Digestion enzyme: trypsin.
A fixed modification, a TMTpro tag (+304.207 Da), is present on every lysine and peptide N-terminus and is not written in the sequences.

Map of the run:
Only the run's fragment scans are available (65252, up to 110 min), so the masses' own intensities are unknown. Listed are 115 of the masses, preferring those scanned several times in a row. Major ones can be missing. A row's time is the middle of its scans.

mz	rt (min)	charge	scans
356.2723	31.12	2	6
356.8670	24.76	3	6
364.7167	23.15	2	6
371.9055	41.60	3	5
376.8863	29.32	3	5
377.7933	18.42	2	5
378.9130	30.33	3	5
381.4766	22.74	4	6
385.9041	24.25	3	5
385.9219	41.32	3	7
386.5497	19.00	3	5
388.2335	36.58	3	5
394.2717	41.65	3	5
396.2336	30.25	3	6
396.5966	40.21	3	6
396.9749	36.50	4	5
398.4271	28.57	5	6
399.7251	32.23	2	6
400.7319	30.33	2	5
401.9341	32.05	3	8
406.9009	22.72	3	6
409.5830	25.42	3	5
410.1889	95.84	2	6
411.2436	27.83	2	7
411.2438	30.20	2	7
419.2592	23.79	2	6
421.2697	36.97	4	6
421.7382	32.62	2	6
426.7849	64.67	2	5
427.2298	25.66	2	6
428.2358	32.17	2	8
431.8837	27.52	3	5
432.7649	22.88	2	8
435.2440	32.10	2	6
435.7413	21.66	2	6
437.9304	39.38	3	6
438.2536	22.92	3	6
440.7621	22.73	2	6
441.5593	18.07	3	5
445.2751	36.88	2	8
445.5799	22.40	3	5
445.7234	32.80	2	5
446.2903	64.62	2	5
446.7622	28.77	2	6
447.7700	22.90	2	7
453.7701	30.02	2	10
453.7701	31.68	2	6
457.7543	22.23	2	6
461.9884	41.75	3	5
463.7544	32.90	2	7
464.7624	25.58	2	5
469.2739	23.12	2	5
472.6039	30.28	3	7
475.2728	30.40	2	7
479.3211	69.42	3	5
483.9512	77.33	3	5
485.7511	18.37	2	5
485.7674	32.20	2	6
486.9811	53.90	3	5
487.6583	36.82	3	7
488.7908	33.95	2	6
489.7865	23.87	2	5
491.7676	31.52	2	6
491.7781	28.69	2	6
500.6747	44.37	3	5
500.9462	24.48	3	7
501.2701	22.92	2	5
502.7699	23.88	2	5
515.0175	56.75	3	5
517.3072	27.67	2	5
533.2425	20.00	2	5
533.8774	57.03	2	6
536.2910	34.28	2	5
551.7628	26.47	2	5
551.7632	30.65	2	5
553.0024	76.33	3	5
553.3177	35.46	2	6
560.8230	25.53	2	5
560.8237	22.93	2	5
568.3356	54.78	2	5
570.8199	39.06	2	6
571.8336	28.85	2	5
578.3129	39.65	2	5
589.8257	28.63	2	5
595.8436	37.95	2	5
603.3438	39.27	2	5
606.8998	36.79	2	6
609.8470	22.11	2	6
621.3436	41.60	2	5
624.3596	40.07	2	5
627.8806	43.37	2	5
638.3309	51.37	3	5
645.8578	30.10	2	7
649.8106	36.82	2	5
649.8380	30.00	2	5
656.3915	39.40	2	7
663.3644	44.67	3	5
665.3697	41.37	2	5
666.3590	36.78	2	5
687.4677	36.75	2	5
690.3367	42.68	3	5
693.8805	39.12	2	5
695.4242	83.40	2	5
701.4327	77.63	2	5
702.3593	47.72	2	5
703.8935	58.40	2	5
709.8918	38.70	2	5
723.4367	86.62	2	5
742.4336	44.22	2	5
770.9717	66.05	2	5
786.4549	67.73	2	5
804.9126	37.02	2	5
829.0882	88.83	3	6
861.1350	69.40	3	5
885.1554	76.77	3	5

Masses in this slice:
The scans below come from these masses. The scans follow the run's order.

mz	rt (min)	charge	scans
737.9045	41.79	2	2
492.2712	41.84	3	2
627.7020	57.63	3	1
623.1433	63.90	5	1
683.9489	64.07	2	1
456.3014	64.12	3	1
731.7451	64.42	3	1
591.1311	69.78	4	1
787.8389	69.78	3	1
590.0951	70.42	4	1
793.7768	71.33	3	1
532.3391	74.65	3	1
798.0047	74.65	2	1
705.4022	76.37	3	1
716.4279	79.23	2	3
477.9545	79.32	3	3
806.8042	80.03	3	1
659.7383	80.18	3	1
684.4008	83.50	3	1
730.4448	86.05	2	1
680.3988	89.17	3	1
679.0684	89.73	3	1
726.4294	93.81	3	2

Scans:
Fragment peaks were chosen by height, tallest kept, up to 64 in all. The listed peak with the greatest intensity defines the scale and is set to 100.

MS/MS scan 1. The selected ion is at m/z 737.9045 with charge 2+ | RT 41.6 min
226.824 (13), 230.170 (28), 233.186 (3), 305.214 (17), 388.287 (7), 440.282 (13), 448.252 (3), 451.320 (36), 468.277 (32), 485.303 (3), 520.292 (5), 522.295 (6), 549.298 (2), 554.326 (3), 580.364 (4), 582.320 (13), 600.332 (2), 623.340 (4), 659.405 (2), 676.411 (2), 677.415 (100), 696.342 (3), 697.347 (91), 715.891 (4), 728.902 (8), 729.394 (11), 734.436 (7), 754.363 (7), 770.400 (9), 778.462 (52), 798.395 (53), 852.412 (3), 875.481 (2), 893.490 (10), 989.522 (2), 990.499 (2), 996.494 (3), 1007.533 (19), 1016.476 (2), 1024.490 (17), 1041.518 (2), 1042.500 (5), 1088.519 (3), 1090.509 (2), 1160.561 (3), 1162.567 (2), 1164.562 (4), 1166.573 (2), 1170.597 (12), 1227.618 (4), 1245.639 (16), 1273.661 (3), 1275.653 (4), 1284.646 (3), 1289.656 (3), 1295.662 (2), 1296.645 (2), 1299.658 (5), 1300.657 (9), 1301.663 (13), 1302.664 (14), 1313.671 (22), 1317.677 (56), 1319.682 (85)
Fragment annotation: 305.21 tag ion; 440.28 a1; 451.32 y1; 468.28 b1; 554.33 a2; 580.36 y2; 582.32 b2; 659.41 y3-18; 677.42 y3; 697.35 b3; 728.90 precursor-18^2+; 729.39 precursor-17^2+; 770.40 a4; 778.46 y4; 798.40 b4; 875.48 y5-18; 893.49 y5; 989.52 y6-18; 990.50 y6-17; 996.49 a6; 1007.53 y6; 1024.49 b6
Putative peptide: YNDTPEK
ID confidence: 0.99

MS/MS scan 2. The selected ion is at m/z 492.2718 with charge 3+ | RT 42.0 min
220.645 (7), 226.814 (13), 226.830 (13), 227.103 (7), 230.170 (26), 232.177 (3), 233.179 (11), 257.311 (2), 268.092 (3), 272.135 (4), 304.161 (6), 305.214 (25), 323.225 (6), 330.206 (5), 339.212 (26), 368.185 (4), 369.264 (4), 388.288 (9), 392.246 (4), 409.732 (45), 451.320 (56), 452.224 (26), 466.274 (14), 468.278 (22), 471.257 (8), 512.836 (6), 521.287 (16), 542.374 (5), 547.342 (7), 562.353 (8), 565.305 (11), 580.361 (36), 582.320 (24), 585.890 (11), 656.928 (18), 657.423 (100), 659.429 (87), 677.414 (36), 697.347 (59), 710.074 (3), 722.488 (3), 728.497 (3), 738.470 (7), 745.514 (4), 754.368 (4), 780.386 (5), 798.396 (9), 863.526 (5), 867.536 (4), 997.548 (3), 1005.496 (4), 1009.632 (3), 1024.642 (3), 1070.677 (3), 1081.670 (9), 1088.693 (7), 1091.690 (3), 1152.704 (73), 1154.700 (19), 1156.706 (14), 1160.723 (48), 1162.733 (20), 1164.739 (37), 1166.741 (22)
The same neutral mass as scan 1, at another charge and at about the same time. The peaks in common include that scan's b1, b2, b3, b4, y1, y2 and y3.
Fragment annotation: 305.21 tag ion; 330.21 y3-18^2+; 339.21 y3^2+; 451.32 y1; 468.28 b1; 562.35 y2-18; 580.36 y2; 582.32 b2; 677.41 y3; 697.35 b3; 780.39 b4-18; 798.40 b4
Putative peptide: YNDTPEK
ID confidence: 0.99

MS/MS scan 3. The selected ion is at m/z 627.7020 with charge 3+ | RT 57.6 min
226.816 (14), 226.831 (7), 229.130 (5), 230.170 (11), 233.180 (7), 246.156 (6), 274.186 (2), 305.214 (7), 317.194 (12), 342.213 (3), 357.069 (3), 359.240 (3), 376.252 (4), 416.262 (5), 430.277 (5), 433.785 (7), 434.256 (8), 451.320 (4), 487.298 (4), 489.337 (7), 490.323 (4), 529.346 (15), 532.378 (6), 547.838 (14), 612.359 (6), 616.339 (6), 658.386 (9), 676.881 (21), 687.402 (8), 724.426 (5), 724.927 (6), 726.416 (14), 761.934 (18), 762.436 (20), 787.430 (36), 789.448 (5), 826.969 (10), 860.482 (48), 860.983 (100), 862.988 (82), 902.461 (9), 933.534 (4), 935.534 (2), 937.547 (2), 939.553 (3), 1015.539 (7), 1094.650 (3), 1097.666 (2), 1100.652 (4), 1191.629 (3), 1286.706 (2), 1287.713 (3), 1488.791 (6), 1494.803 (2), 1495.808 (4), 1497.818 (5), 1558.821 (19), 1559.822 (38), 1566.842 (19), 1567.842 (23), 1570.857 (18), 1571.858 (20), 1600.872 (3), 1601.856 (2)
Fragment annotation: 229.13 y2-17; 246.16 y2; 305.21 tag ion; 342.21 y3-17; 359.24 y3; 430.28 y4; 433.79 b2^2+; 434.26 b1; 490.32 b3^2+; 529.35 y5; 547.84 b4^2+; 612.36 b5^2+; 658.39 y6; 676.88 b6^2+; 724.43 y10^2+; 724.93 y10^2+ isotope; 726.42 b7^2+; 761.93 b8^2+; 762.44 b8^2+ isotope; 787.43 y7; 902.46 y8; 1015.54 y9
Putative peptide: EKIDEEVALAR
ID confidence: 0.99

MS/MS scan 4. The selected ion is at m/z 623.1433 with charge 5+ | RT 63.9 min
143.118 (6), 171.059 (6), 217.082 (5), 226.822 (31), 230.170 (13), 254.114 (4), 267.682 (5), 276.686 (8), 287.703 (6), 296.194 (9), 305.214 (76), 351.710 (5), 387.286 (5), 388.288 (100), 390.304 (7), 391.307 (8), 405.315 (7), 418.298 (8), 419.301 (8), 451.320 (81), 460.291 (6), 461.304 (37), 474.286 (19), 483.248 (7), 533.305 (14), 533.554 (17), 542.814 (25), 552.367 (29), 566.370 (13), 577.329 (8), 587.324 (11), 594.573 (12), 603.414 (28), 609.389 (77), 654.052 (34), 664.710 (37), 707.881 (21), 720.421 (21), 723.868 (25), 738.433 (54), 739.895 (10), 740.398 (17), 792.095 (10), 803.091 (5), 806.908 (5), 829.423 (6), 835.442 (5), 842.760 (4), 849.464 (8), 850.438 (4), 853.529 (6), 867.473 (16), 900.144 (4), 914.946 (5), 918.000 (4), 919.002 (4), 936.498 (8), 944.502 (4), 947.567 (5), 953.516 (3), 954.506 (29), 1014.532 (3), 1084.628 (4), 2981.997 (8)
Fragment annotation: nothing assigned
Putative peptide: none found

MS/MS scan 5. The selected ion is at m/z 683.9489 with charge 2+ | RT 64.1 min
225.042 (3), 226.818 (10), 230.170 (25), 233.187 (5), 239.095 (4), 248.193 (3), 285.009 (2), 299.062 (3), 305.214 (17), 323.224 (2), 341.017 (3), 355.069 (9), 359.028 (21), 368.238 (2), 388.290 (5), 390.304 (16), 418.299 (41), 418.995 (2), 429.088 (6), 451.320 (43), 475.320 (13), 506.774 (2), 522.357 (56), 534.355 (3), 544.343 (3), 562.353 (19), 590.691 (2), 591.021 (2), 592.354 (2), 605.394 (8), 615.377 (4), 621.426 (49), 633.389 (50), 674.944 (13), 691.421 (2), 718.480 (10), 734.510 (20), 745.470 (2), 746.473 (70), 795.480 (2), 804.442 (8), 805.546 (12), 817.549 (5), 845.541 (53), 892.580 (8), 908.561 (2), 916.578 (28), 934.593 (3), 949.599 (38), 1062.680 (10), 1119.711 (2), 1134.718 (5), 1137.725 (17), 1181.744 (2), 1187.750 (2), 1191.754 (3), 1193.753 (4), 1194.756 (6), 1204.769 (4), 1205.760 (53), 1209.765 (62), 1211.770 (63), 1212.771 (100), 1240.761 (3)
Fragment annotation: 305.21 tag ion; 390.30 a1; 418.30 b1; 451.32 y1; 475.32 b2; 522.36 y2; 534.36 a3; 544.34 b3-18; 562.35 b3; 605.39 a4; 615.38 b4-18; 621.43 y3; 633.39 b4; 674.94 precursor-18^2+; 718.48 a5; 734.51 y4; 746.47 b5; 805.55 y5; 817.55 a6; 845.54 b6; 892.58 y6; 916.58 b7; 949.60 y7
Putative peptide: LGSAIVAK
ID confidence: 0.99

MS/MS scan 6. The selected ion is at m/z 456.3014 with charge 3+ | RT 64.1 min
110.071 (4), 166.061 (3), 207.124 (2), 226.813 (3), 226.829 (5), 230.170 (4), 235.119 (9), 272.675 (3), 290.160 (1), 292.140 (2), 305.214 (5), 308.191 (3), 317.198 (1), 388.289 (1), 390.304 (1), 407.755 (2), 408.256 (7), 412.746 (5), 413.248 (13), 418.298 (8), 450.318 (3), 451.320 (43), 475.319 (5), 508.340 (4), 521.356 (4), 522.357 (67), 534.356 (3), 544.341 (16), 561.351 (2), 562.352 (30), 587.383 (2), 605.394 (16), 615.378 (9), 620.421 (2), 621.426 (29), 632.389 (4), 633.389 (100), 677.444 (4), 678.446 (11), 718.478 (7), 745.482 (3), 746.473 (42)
The same neutral mass as scan 5, at another charge and at about the same time. Shared peaks include scan 5's b1, b2, b3, b4, b5, y1, y2 and y3.
Fragment annotation: 305.21 tag ion; 390.30 a1; 418.30 b1; 451.32 y1; 475.32 b2; 522.36 y2; 534.36 a3; 544.34 b3-18; 562.35 b3; 605.39 a4; 615.38 b4-18; 621.43 y3; 633.39 b4; 718.48 a5; 746.47 b5
Putative peptide: LGSAIVAK
ID confidence: 0.99

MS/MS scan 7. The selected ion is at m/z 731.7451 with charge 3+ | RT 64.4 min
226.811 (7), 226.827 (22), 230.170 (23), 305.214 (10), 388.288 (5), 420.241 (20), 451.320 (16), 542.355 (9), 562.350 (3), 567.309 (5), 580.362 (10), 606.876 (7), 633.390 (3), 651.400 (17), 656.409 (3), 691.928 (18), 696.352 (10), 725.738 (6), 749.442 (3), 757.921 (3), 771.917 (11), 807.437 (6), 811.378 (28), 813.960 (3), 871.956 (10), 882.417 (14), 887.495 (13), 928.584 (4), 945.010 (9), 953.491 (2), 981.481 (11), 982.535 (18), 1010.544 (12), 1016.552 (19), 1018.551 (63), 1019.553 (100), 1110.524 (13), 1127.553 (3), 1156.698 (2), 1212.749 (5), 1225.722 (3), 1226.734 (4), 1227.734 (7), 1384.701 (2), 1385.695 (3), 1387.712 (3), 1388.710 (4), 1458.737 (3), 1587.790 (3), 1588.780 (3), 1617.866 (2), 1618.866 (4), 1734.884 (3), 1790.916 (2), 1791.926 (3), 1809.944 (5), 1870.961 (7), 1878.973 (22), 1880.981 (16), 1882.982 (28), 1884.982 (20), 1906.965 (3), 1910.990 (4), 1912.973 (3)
Fragment annotation: 305.21 tag ion; 420.24 b1; 451.32 y1; 542.36 y4^2+; 562.35 y2-18; 567.31 b2; 580.36 y2; 606.88 y5^2+; 633.39 y3-18; 651.40 y3; 656.41 y6^2+; 691.93 y7^2+; 696.35 b3; 725.74 precursor-18^3+; 749.44 y8^2+; 771.92 b8^2+; 807.44 b9^2+; 811.38 b4; 813.96 y9^2+; 871.96 b10^2+; 882.42 b5; 887.50 y10^2+; 953.49 a6; 981.48 b6; 1110.52 b7; 1212.75 y5
Putative peptide: DFEDAVEKAEK
ID confidence: 0.99

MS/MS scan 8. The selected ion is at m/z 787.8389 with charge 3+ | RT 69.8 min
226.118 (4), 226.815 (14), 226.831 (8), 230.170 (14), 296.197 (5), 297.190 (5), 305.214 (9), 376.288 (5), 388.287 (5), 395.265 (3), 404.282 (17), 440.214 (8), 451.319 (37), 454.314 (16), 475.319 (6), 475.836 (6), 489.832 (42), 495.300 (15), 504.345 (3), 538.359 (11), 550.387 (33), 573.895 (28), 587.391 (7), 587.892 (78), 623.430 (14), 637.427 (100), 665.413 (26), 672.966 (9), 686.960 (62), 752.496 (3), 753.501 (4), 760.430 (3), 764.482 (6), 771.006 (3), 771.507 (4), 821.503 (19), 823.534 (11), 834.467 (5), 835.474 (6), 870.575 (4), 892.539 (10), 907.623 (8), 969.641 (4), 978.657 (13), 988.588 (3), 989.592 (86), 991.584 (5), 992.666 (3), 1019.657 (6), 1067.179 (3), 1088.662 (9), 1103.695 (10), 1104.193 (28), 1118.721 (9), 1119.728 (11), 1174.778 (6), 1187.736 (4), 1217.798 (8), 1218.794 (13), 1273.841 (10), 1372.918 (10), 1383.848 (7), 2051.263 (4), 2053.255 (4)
Fragment annotation: 226.12 PAG internal; 296.20 PVV internal; 305.21 tag ion; 376.29 a1; 395.27 PVVV internal; 404.28 b1; 440.21 PAGVD internal; 451.32 y1; 454.31 b3^2+; 475.32 b2; 489.83 b4^2+; 495.30 y7^2+; 504.35 AK internal; 538.36 b5^2+; 550.39 y2; 587.89 b6^2+; 637.43 b7^2+; 665.41 y3; 686.96 b8^2+; 764.48 y4; 771.01 b10^2+; 771.51 b10^2+ isotope; 821.50 y5; 892.54 y6; 907.62 b3; 978.66 b4; 989.59 y7; 1088.66 y8; 1174.78 b6; 1187.74 y9; 1273.84 b7; 1372.92 b8; 1383.85 y11
Putative peptide: VAKAPVVVPAGVDVK
ID confidence: 0.99

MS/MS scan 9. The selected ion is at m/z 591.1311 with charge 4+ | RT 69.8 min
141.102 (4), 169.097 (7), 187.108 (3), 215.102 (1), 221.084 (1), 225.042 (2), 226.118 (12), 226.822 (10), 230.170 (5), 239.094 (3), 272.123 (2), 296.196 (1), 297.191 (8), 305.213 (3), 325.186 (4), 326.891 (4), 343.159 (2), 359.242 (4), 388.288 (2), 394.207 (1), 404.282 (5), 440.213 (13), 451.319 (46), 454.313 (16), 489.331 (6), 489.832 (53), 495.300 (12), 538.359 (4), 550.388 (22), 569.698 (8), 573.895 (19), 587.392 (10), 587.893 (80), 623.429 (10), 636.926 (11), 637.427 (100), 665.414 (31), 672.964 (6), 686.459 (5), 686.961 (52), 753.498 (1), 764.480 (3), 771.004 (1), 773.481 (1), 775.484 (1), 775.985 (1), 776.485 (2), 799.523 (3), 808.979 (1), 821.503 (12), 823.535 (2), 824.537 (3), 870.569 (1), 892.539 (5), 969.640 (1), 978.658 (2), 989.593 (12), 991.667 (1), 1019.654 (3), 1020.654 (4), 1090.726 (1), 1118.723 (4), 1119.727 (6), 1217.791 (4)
Same neutral mass as scan 8, in a different charge state and at about the same time. The peaks in common include scan 8's y1, y2, y3, y4, y5, y6, y7 and y7^2+.
Fragment annotation: 141.10 AP-28 internal; 169.10 AP internal; 187.11 VD-28 internal; 215.10 VD internal; 226.12 PAG internal; 272.12 GVD internal; 296.20 PVV internal; 305.21 tag ion; 325.19 VPAG internal; 343.16 AGVD internal; 404.28 b1; 440.21 PAGVD internal; 451.32 y1; 454.31 b3^2+; 489.83 b4^2+; 495.30 y7^2+; 538.36 b5^2+; 550.39 y2; 587.89 b6^2+; 637.43 b7^2+; 665.41 y3; 686.96 b8^2+; 764.48 y4; 771.00 b10^2+; 799.52 b11^2+; 821.50 y5; 892.54 y6; 978.66 b4; 989.59 y7
Putative peptide: VAKAPVVVPAGVDVK
ID confidence: 0.99

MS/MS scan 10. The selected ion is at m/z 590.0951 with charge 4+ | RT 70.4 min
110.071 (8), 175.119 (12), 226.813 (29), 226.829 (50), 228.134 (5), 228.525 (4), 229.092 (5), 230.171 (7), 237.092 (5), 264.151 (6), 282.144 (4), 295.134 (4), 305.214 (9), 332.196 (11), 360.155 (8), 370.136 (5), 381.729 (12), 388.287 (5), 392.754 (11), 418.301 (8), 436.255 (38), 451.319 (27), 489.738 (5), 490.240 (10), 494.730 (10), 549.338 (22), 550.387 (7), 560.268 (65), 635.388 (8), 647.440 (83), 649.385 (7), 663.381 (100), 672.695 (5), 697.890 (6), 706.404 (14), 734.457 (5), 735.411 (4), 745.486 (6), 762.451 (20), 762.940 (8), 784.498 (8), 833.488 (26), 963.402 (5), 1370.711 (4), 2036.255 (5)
Fragment annotation: 110.07 imm. H; 228.13 IN internal; 229.09 NN internal; 305.21 tag ion; 392.75 y4^2+; 436.26 b1; 451.32 y1; 549.34 b2; 550.39 y2; 635.39 a3; 647.44 y3; 649.39 y9^2+; 663.38 b3; 697.89 y10-17^2+; 706.40 y10^2+; 734.46 a4; 762.45 b4; 762.94 y11^2+; 784.50 y4; 833.49 b5
Putative peptide: MINVALNNGTLQHPVK
ID confidence: 0.99

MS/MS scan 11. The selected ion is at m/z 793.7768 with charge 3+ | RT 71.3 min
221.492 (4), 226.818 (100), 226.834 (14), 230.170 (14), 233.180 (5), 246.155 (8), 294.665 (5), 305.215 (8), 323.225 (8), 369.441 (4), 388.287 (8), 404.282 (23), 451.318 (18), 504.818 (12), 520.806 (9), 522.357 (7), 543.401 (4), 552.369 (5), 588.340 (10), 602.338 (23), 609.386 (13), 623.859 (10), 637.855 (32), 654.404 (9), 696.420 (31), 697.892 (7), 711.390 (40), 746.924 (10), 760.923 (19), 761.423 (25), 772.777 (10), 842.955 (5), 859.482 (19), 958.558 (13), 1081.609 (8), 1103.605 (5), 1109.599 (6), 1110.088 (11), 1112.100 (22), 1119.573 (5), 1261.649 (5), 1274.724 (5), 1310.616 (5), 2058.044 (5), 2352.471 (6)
Fragment annotation: 305.22 tag ion; 451.32 y1; 520.81 b4^2+; 552.37 y2; 602.34 b5^2+; 609.39 y3; 637.86 b6^2+; 696.42 y4; 711.39 b7^2+; 760.92 b8^2+; 761.42 b8^2+ isotope; 859.48 y5; 958.56 y6
Putative peptide: DKGMYAFVYSGTK
ID confidence: 0.99

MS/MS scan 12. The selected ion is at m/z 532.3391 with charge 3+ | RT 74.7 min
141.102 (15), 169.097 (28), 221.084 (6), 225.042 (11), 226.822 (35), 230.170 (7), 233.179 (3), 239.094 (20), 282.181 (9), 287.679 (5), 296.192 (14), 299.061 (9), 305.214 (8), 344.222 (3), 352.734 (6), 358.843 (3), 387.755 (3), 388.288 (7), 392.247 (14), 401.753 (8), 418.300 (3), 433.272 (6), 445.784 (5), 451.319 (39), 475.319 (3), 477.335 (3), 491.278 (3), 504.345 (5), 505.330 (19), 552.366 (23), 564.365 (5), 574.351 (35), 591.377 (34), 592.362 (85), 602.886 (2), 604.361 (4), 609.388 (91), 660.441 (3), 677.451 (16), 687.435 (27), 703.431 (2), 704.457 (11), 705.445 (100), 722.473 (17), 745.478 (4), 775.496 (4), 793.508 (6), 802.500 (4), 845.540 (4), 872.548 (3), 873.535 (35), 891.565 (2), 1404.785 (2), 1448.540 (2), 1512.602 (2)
Fragment annotation: 141.10 PA-28 internal; 169.10 PA internal; 282.18 LPA internal; 296.19 y3-18^2+; 305.21 tag ion; 352.73 y4-18^2+; 392.25 b1; 445.78 y6^2+; 451.32 y1; 477.34 a2; 505.33 b2; 552.37 y2; 564.37 a3; 574.35 b3-18; 591.38 y3-18; 592.36 b3; 609.39 y3; 677.45 a4; 687.44 b4-18; 704.46 y4-18; 705.45 b4; 722.47 y4; 775.50 y5-18; 793.51 y5; 802.50 b5; 845.54 a6; 872.55 y6-18; 873.54 b6
Putative peptide: SLSLPAIGTK
ID confidence: 0.99

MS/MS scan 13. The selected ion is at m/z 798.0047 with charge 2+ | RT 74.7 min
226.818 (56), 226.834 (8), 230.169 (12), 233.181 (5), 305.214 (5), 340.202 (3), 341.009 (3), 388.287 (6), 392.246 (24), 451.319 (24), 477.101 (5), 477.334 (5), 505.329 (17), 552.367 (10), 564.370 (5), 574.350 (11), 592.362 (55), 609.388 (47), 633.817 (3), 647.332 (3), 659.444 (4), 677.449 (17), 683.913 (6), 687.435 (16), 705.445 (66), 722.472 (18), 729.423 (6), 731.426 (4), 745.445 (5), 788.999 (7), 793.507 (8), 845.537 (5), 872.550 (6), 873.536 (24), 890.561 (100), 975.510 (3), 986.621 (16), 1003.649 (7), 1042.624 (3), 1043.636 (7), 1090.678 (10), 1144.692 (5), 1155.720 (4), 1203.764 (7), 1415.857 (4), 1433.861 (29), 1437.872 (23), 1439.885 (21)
The same neutral mass as scan 12, at another charge and at about the same time. Recurring here: that scan's b3, b4, b6, y1, y2, y3, y4 and y5.
Fragment annotation: 305.21 tag ion; 392.25 b1; 451.32 y1; 477.33 a2; 505.33 b2; 552.37 y2; 564.37 a3; 574.35 b3-18; 592.36 b3; 609.39 y3; 677.45 a4; 687.44 b4-18; 705.45 b4; 722.47 y4; 789.00 precursor-18^2+; 793.51 y5; 845.54 a6; 872.55 y6-18; 873.54 b6; 890.56 y6; 986.62 b7; 1003.65 y7; 1043.64 b8; 1090.68 y8; 1144.69 b9; 1203.76 y9
Putative peptide: SLSLPAIGTK
ID confidence: 0.99

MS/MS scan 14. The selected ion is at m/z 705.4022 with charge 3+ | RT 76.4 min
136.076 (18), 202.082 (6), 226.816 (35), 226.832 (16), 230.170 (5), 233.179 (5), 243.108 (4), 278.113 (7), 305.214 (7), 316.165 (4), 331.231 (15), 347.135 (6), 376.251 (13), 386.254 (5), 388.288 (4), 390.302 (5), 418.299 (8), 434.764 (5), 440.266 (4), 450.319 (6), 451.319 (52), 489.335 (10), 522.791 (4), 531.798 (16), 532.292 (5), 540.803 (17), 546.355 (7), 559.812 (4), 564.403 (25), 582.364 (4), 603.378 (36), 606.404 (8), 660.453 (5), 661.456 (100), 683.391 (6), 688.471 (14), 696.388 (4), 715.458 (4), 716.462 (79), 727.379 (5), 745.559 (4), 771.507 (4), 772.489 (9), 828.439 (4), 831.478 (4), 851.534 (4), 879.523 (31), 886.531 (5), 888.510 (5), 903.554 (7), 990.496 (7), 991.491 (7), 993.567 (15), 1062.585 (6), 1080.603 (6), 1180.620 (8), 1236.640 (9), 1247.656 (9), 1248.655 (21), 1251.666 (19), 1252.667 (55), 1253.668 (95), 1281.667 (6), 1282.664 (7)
Fragment annotation: 136.08 imm. Y; 202.08 NS internal; 243.11 NQ internal; 278.11 YN internal; 305.21 tag ion; 331.23 y3^2+; 376.25 b1; 451.32 y1; 489.34 b2; 546.36 b3; 564.40 y2; 603.38 b4; 661.46 y3; 688.47 a5; 716.46 b5; 771.51 y4-18; 772.49 y4-17; 851.53 a6; 879.52 b6; 886.53 y5-17; 903.55 y5; 993.57 b7; 1062.59 b8-18; 1080.60 b8
Putative peptide: ALGGLYNSMNQPLK
ID confidence: 0.99

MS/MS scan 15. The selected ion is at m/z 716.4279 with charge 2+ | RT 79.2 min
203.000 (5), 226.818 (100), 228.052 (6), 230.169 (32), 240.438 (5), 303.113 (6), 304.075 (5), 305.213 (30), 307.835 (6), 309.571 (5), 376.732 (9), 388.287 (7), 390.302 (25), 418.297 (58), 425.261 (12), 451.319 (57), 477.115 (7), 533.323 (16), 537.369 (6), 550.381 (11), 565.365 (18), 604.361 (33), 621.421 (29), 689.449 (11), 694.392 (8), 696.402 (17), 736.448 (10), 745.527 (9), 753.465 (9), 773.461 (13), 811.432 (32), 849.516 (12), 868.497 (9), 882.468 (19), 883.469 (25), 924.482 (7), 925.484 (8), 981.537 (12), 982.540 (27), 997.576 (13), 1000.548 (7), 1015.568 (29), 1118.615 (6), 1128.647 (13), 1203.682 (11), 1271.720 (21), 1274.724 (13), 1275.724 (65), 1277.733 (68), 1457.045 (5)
Fragment annotation: 305.21 tag ion; 390.30 a1; 418.30 b1; 451.32 y1; 537.37 a2; 550.38 y2; 565.37 b2; 621.42 y3; 696.40 b3; 736.45 y4; 811.43 b4; 882.47 b5; 981.54 b6
Putative peptide: LFMDAVK
ID confidence: 0.99

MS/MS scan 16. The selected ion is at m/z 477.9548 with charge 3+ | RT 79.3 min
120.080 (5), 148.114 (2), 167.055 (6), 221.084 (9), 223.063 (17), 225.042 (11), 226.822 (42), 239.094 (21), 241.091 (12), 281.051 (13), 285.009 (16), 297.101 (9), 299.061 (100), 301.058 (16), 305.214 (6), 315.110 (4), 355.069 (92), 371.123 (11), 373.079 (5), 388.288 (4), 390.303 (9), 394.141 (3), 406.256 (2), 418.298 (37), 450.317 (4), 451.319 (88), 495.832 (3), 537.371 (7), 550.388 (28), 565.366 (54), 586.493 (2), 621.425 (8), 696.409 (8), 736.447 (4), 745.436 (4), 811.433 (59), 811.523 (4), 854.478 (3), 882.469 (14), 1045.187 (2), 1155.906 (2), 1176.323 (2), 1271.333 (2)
The same neutral mass as scan 15, at another charge and at about the same time. Shared peaks include scan 15's b2, b3, b4, b5, y1, y2, y3 and y4.
Fragment annotation: 120.08 imm. F; 305.21 tag ion; 390.30 a1; 394.14 FMD internal; 418.30 b1; 451.32 y1; 537.37 a2; 550.39 y2; 565.37 b2; 621.43 y3; 696.41 b3; 736.45 y4; 811.43 b4; 854.48 a5; 882.47 b5
Putative peptide: LFMDAVK
ID confidence: 0.99

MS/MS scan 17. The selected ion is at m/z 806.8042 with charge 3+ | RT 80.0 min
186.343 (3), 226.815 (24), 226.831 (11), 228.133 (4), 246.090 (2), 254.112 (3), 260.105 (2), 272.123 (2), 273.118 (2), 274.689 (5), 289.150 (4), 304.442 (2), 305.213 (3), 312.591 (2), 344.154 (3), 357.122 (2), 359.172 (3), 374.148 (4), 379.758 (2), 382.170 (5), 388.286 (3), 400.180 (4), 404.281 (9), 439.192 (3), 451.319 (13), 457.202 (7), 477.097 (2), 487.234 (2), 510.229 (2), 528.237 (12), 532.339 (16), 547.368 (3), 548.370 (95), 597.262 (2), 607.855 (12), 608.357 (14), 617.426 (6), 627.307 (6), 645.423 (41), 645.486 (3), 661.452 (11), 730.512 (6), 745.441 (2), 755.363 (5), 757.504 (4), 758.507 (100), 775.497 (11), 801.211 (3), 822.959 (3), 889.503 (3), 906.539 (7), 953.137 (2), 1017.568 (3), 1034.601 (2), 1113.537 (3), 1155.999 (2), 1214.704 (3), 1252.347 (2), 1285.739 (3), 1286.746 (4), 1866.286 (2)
Fragment annotation: 228.13 VQ internal; 246.09 MN internal; 254.11 PSS-18 internal; 260.11 QM internal; 272.12 PSS internal; 273.12 SQG internal; 274.69 y2^2+; 305.21 tag ion; 344.15 SQGA internal; 359.17 VQM internal; 374.15 QMN internal; 400.18 PSSQ internal; 404.28 b1; 451.32 y1; 457.20 PSSQG internal; 487.23 QMNL internal; 528.24 PSSQGA internal; 532.34 b2; 548.37 y2; 617.43 a3; 645.42 b3; 661.45 y3; 730.51 a4; 758.51 b4; 775.50 y4; 889.50 y5-17; 906.54 y5; 1017.57 y6-17; 1034.60 y6; 1214.70 b9; 1285.74 b10; 1286.75 b10 isotope
Putative peptide: VQLIPSSQGAVQMNLPK
ID confidence: 0.99

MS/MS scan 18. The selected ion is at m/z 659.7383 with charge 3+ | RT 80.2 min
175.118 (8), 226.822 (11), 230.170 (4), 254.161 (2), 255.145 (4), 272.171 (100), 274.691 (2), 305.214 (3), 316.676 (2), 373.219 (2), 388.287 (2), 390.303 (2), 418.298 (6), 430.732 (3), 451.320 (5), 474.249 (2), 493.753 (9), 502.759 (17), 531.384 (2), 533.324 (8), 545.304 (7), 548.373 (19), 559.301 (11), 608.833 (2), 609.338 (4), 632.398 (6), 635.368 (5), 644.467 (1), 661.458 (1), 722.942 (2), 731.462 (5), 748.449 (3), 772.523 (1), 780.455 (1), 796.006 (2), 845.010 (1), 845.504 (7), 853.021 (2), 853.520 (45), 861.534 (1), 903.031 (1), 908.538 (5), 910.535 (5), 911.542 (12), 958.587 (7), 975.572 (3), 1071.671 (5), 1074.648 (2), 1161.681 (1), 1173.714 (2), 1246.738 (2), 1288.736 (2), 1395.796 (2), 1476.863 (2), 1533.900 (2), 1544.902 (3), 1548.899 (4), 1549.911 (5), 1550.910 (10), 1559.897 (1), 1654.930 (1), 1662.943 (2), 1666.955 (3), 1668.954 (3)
Fragment annotation: 175.12 y1; 254.16 y2-18; 255.15 y2-17; 272.17 y2; 305.21 tag ion; 390.30 a1; 418.30 b1; 533.32 b2; 632.40 b3; 635.37 SKD internal; 722.94 y10^2+; 731.46 b4; 748.45 ISKD internal; 780.46 y11^2+; 796.01 b9^2+; 845.01 b10-17^2+; 845.50 b5; 853.52 b10^2+; 958.59 b6; 1071.67 b7; 1246.74 y8; 1559.90 y11
Putative peptide: LDVVNLISKDPR
ID confidence: 0.99

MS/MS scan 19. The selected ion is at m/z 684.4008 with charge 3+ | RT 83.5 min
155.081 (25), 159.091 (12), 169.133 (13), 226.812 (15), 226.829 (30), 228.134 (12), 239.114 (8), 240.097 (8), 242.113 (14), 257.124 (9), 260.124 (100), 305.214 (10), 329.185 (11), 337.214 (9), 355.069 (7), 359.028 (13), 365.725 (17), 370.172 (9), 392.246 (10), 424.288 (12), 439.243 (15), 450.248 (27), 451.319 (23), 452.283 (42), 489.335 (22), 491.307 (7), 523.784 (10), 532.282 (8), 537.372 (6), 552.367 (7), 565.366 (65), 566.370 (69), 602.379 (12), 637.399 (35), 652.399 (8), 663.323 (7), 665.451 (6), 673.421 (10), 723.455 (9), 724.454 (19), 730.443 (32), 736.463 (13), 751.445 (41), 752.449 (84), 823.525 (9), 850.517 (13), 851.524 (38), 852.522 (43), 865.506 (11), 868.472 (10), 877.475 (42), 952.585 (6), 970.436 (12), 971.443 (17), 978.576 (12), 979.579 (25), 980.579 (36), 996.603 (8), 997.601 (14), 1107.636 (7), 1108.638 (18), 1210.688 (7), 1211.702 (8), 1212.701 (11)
Fragment annotation: 159.09 imm. W; 305.21 tag ion; 392.25 b1; 451.32 y1; 602.38 b3; 637.40 y2; 673.42 b4; 730.44 b5; 736.46 y3; 865.51 y4; 877.48 b6; 978.58 y5
Putative peptide: SPIAGM(+15.99)PVLEVWK
ID confidence: 0.99
Probably co-isolated: AIYESLVGSYMTAGQR (3+, m/z 684.02): 489.34 b2; 532.28 y5; 652.40 b3; 663.32 y6; 868.47 b5; 970.44 y9

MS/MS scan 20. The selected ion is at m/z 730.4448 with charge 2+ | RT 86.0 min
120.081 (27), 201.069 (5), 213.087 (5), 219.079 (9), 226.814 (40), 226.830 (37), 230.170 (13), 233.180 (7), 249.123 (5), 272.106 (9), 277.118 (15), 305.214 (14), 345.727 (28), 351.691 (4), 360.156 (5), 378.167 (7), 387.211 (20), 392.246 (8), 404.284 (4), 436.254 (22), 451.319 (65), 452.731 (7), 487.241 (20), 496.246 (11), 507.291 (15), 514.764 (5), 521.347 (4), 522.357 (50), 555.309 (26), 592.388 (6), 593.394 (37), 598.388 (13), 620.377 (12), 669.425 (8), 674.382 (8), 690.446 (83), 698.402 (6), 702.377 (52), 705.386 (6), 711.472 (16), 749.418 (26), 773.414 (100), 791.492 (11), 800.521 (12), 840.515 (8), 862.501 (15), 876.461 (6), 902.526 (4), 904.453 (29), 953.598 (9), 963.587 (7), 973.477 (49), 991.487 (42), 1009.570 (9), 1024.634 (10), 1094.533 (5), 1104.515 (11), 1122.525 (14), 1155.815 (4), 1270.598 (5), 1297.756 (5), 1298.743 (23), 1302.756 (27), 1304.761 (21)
Fragment annotation: 120.08 imm. F; 305.21 tag ion; 436.25 b1; 451.32 y1; 507.29 b2; 598.39 y2; 620.38 b3; 711.47 y3; 749.42 b4; 840.52 y4; 862.50 b5; 953.60 y5; 1009.57 b6; 1024.63 y6
Putative peptide: MALELFK
ID confidence: 0.99

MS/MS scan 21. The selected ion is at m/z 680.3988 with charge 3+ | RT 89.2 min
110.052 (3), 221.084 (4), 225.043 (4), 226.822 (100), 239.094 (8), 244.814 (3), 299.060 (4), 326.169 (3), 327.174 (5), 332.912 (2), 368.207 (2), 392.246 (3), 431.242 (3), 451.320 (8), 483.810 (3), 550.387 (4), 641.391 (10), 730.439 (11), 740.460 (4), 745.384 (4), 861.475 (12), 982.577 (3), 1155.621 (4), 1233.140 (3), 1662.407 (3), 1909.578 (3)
Compared with scan 19, this peptide measures about 12.01 Da lighter. Recurring here: scan 19's b1, b5 and y1.
Fragment annotation: 392.25 b1; 451.32 y1; 641.39 y2; 730.44 b5; 740.46 y3; 861.48 b6; 982.58 y5
Putative peptide: SPIAGMPVLEVW(+3.99)K
ID confidence: 0.90

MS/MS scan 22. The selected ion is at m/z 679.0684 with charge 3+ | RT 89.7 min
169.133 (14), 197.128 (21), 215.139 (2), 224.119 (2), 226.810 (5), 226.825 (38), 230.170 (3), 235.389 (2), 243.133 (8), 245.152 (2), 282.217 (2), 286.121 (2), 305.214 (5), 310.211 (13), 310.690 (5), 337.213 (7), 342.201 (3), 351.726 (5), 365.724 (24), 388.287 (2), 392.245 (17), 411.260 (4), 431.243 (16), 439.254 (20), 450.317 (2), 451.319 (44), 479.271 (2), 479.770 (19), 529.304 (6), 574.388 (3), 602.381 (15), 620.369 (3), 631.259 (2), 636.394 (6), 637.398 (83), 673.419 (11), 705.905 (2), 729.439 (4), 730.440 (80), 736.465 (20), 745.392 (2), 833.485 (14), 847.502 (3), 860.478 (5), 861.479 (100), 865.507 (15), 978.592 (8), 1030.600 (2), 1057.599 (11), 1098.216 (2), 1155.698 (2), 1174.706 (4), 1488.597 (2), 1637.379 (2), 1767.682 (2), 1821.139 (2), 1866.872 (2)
Relative to scan 21, the neutral mass is about 3.99 Da lighter. The peaks in common include scan 21's b1, b5, b6 and y1. Shifted by that mass: scan 21's y2 to 637.40, y3 to 736.47, y5 to 978.59.
Fragment annotation: 169.13 PV-28 internal; 197.13 PV internal; 215.14 LE-28 internal; 243.13 LE internal; 286.12 GMP internal; 305.21 tag ion; 310.21 PVL internal; 310.69 y2-17^2+; 342.20 VLE internal; 392.25 b1; 439.25 PVLE internal; 451.32 y1; 574.39 a3; 602.38 b3; 620.37 y2-17; 637.40 y2; 673.42 b4; 730.44 b5; 736.47 y3; 833.49 a6; 847.50 y4-18; 861.48 b6; 865.51 y4; 978.59 y5; 1057.60 b8; 1174.71 y7
Putative peptide: SPIAGMPVLEVWK
ID confidence: 0.99

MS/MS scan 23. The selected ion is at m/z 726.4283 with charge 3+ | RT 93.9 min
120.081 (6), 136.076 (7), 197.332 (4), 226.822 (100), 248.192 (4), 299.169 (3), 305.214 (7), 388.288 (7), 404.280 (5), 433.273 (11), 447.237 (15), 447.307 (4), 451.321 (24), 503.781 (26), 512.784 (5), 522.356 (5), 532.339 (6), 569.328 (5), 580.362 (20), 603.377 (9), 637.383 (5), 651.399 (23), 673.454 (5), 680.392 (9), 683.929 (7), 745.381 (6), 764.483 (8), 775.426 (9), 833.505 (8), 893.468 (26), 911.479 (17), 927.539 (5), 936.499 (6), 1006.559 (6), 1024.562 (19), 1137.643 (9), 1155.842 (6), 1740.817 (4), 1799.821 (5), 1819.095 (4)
Fragment annotation: 120.08 imm. F; 136.08 imm. Y; 305.21 tag ion; 404.28 b1; 451.32 y1; 580.36 y2; 651.40 y3; 680.39 b3; 764.48 y4; 893.47 b6-18; 911.48 b6; 927.54 y5; 1006.56 b7-18; 1024.56 b7; 1137.64 b8
Putative peptide: VFESGSILLYLAEK
ID confidence: 0.99

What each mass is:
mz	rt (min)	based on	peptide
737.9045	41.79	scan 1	YNDTPEK
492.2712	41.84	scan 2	YNDTPEK
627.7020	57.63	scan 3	EKIDEEVALAR
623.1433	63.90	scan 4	unknown
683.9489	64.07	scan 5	LGSAIVAK
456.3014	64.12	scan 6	LGSAIVAK
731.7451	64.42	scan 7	DFEDAVEKAEK
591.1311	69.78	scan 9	VAKAPVVVPAGVDVK
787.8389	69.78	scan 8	VAKAPVVVPAGVDVK
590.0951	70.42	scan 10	MINVALNNGTLQHPVK
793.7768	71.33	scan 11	DKGMYAFVYSGTK
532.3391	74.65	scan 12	SLSLPAIGTK
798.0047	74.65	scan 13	SLSLPAIGTK
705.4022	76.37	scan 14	ALGGLYNSMNQPLK
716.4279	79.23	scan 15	LFMDAVK
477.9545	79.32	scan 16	LFMDAVK
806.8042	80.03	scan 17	VQLIPSSQGAVQMNLPK
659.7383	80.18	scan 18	LDVVNLISKDPR
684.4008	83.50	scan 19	SPIAGM(+15.99)PVLEVWK
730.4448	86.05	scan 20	MALELFK
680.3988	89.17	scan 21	SPIAGMPVLEVW(+3.99)K
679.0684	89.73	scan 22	SPIAGMPVLEVWK
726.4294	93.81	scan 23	VFESGSILLYLAEK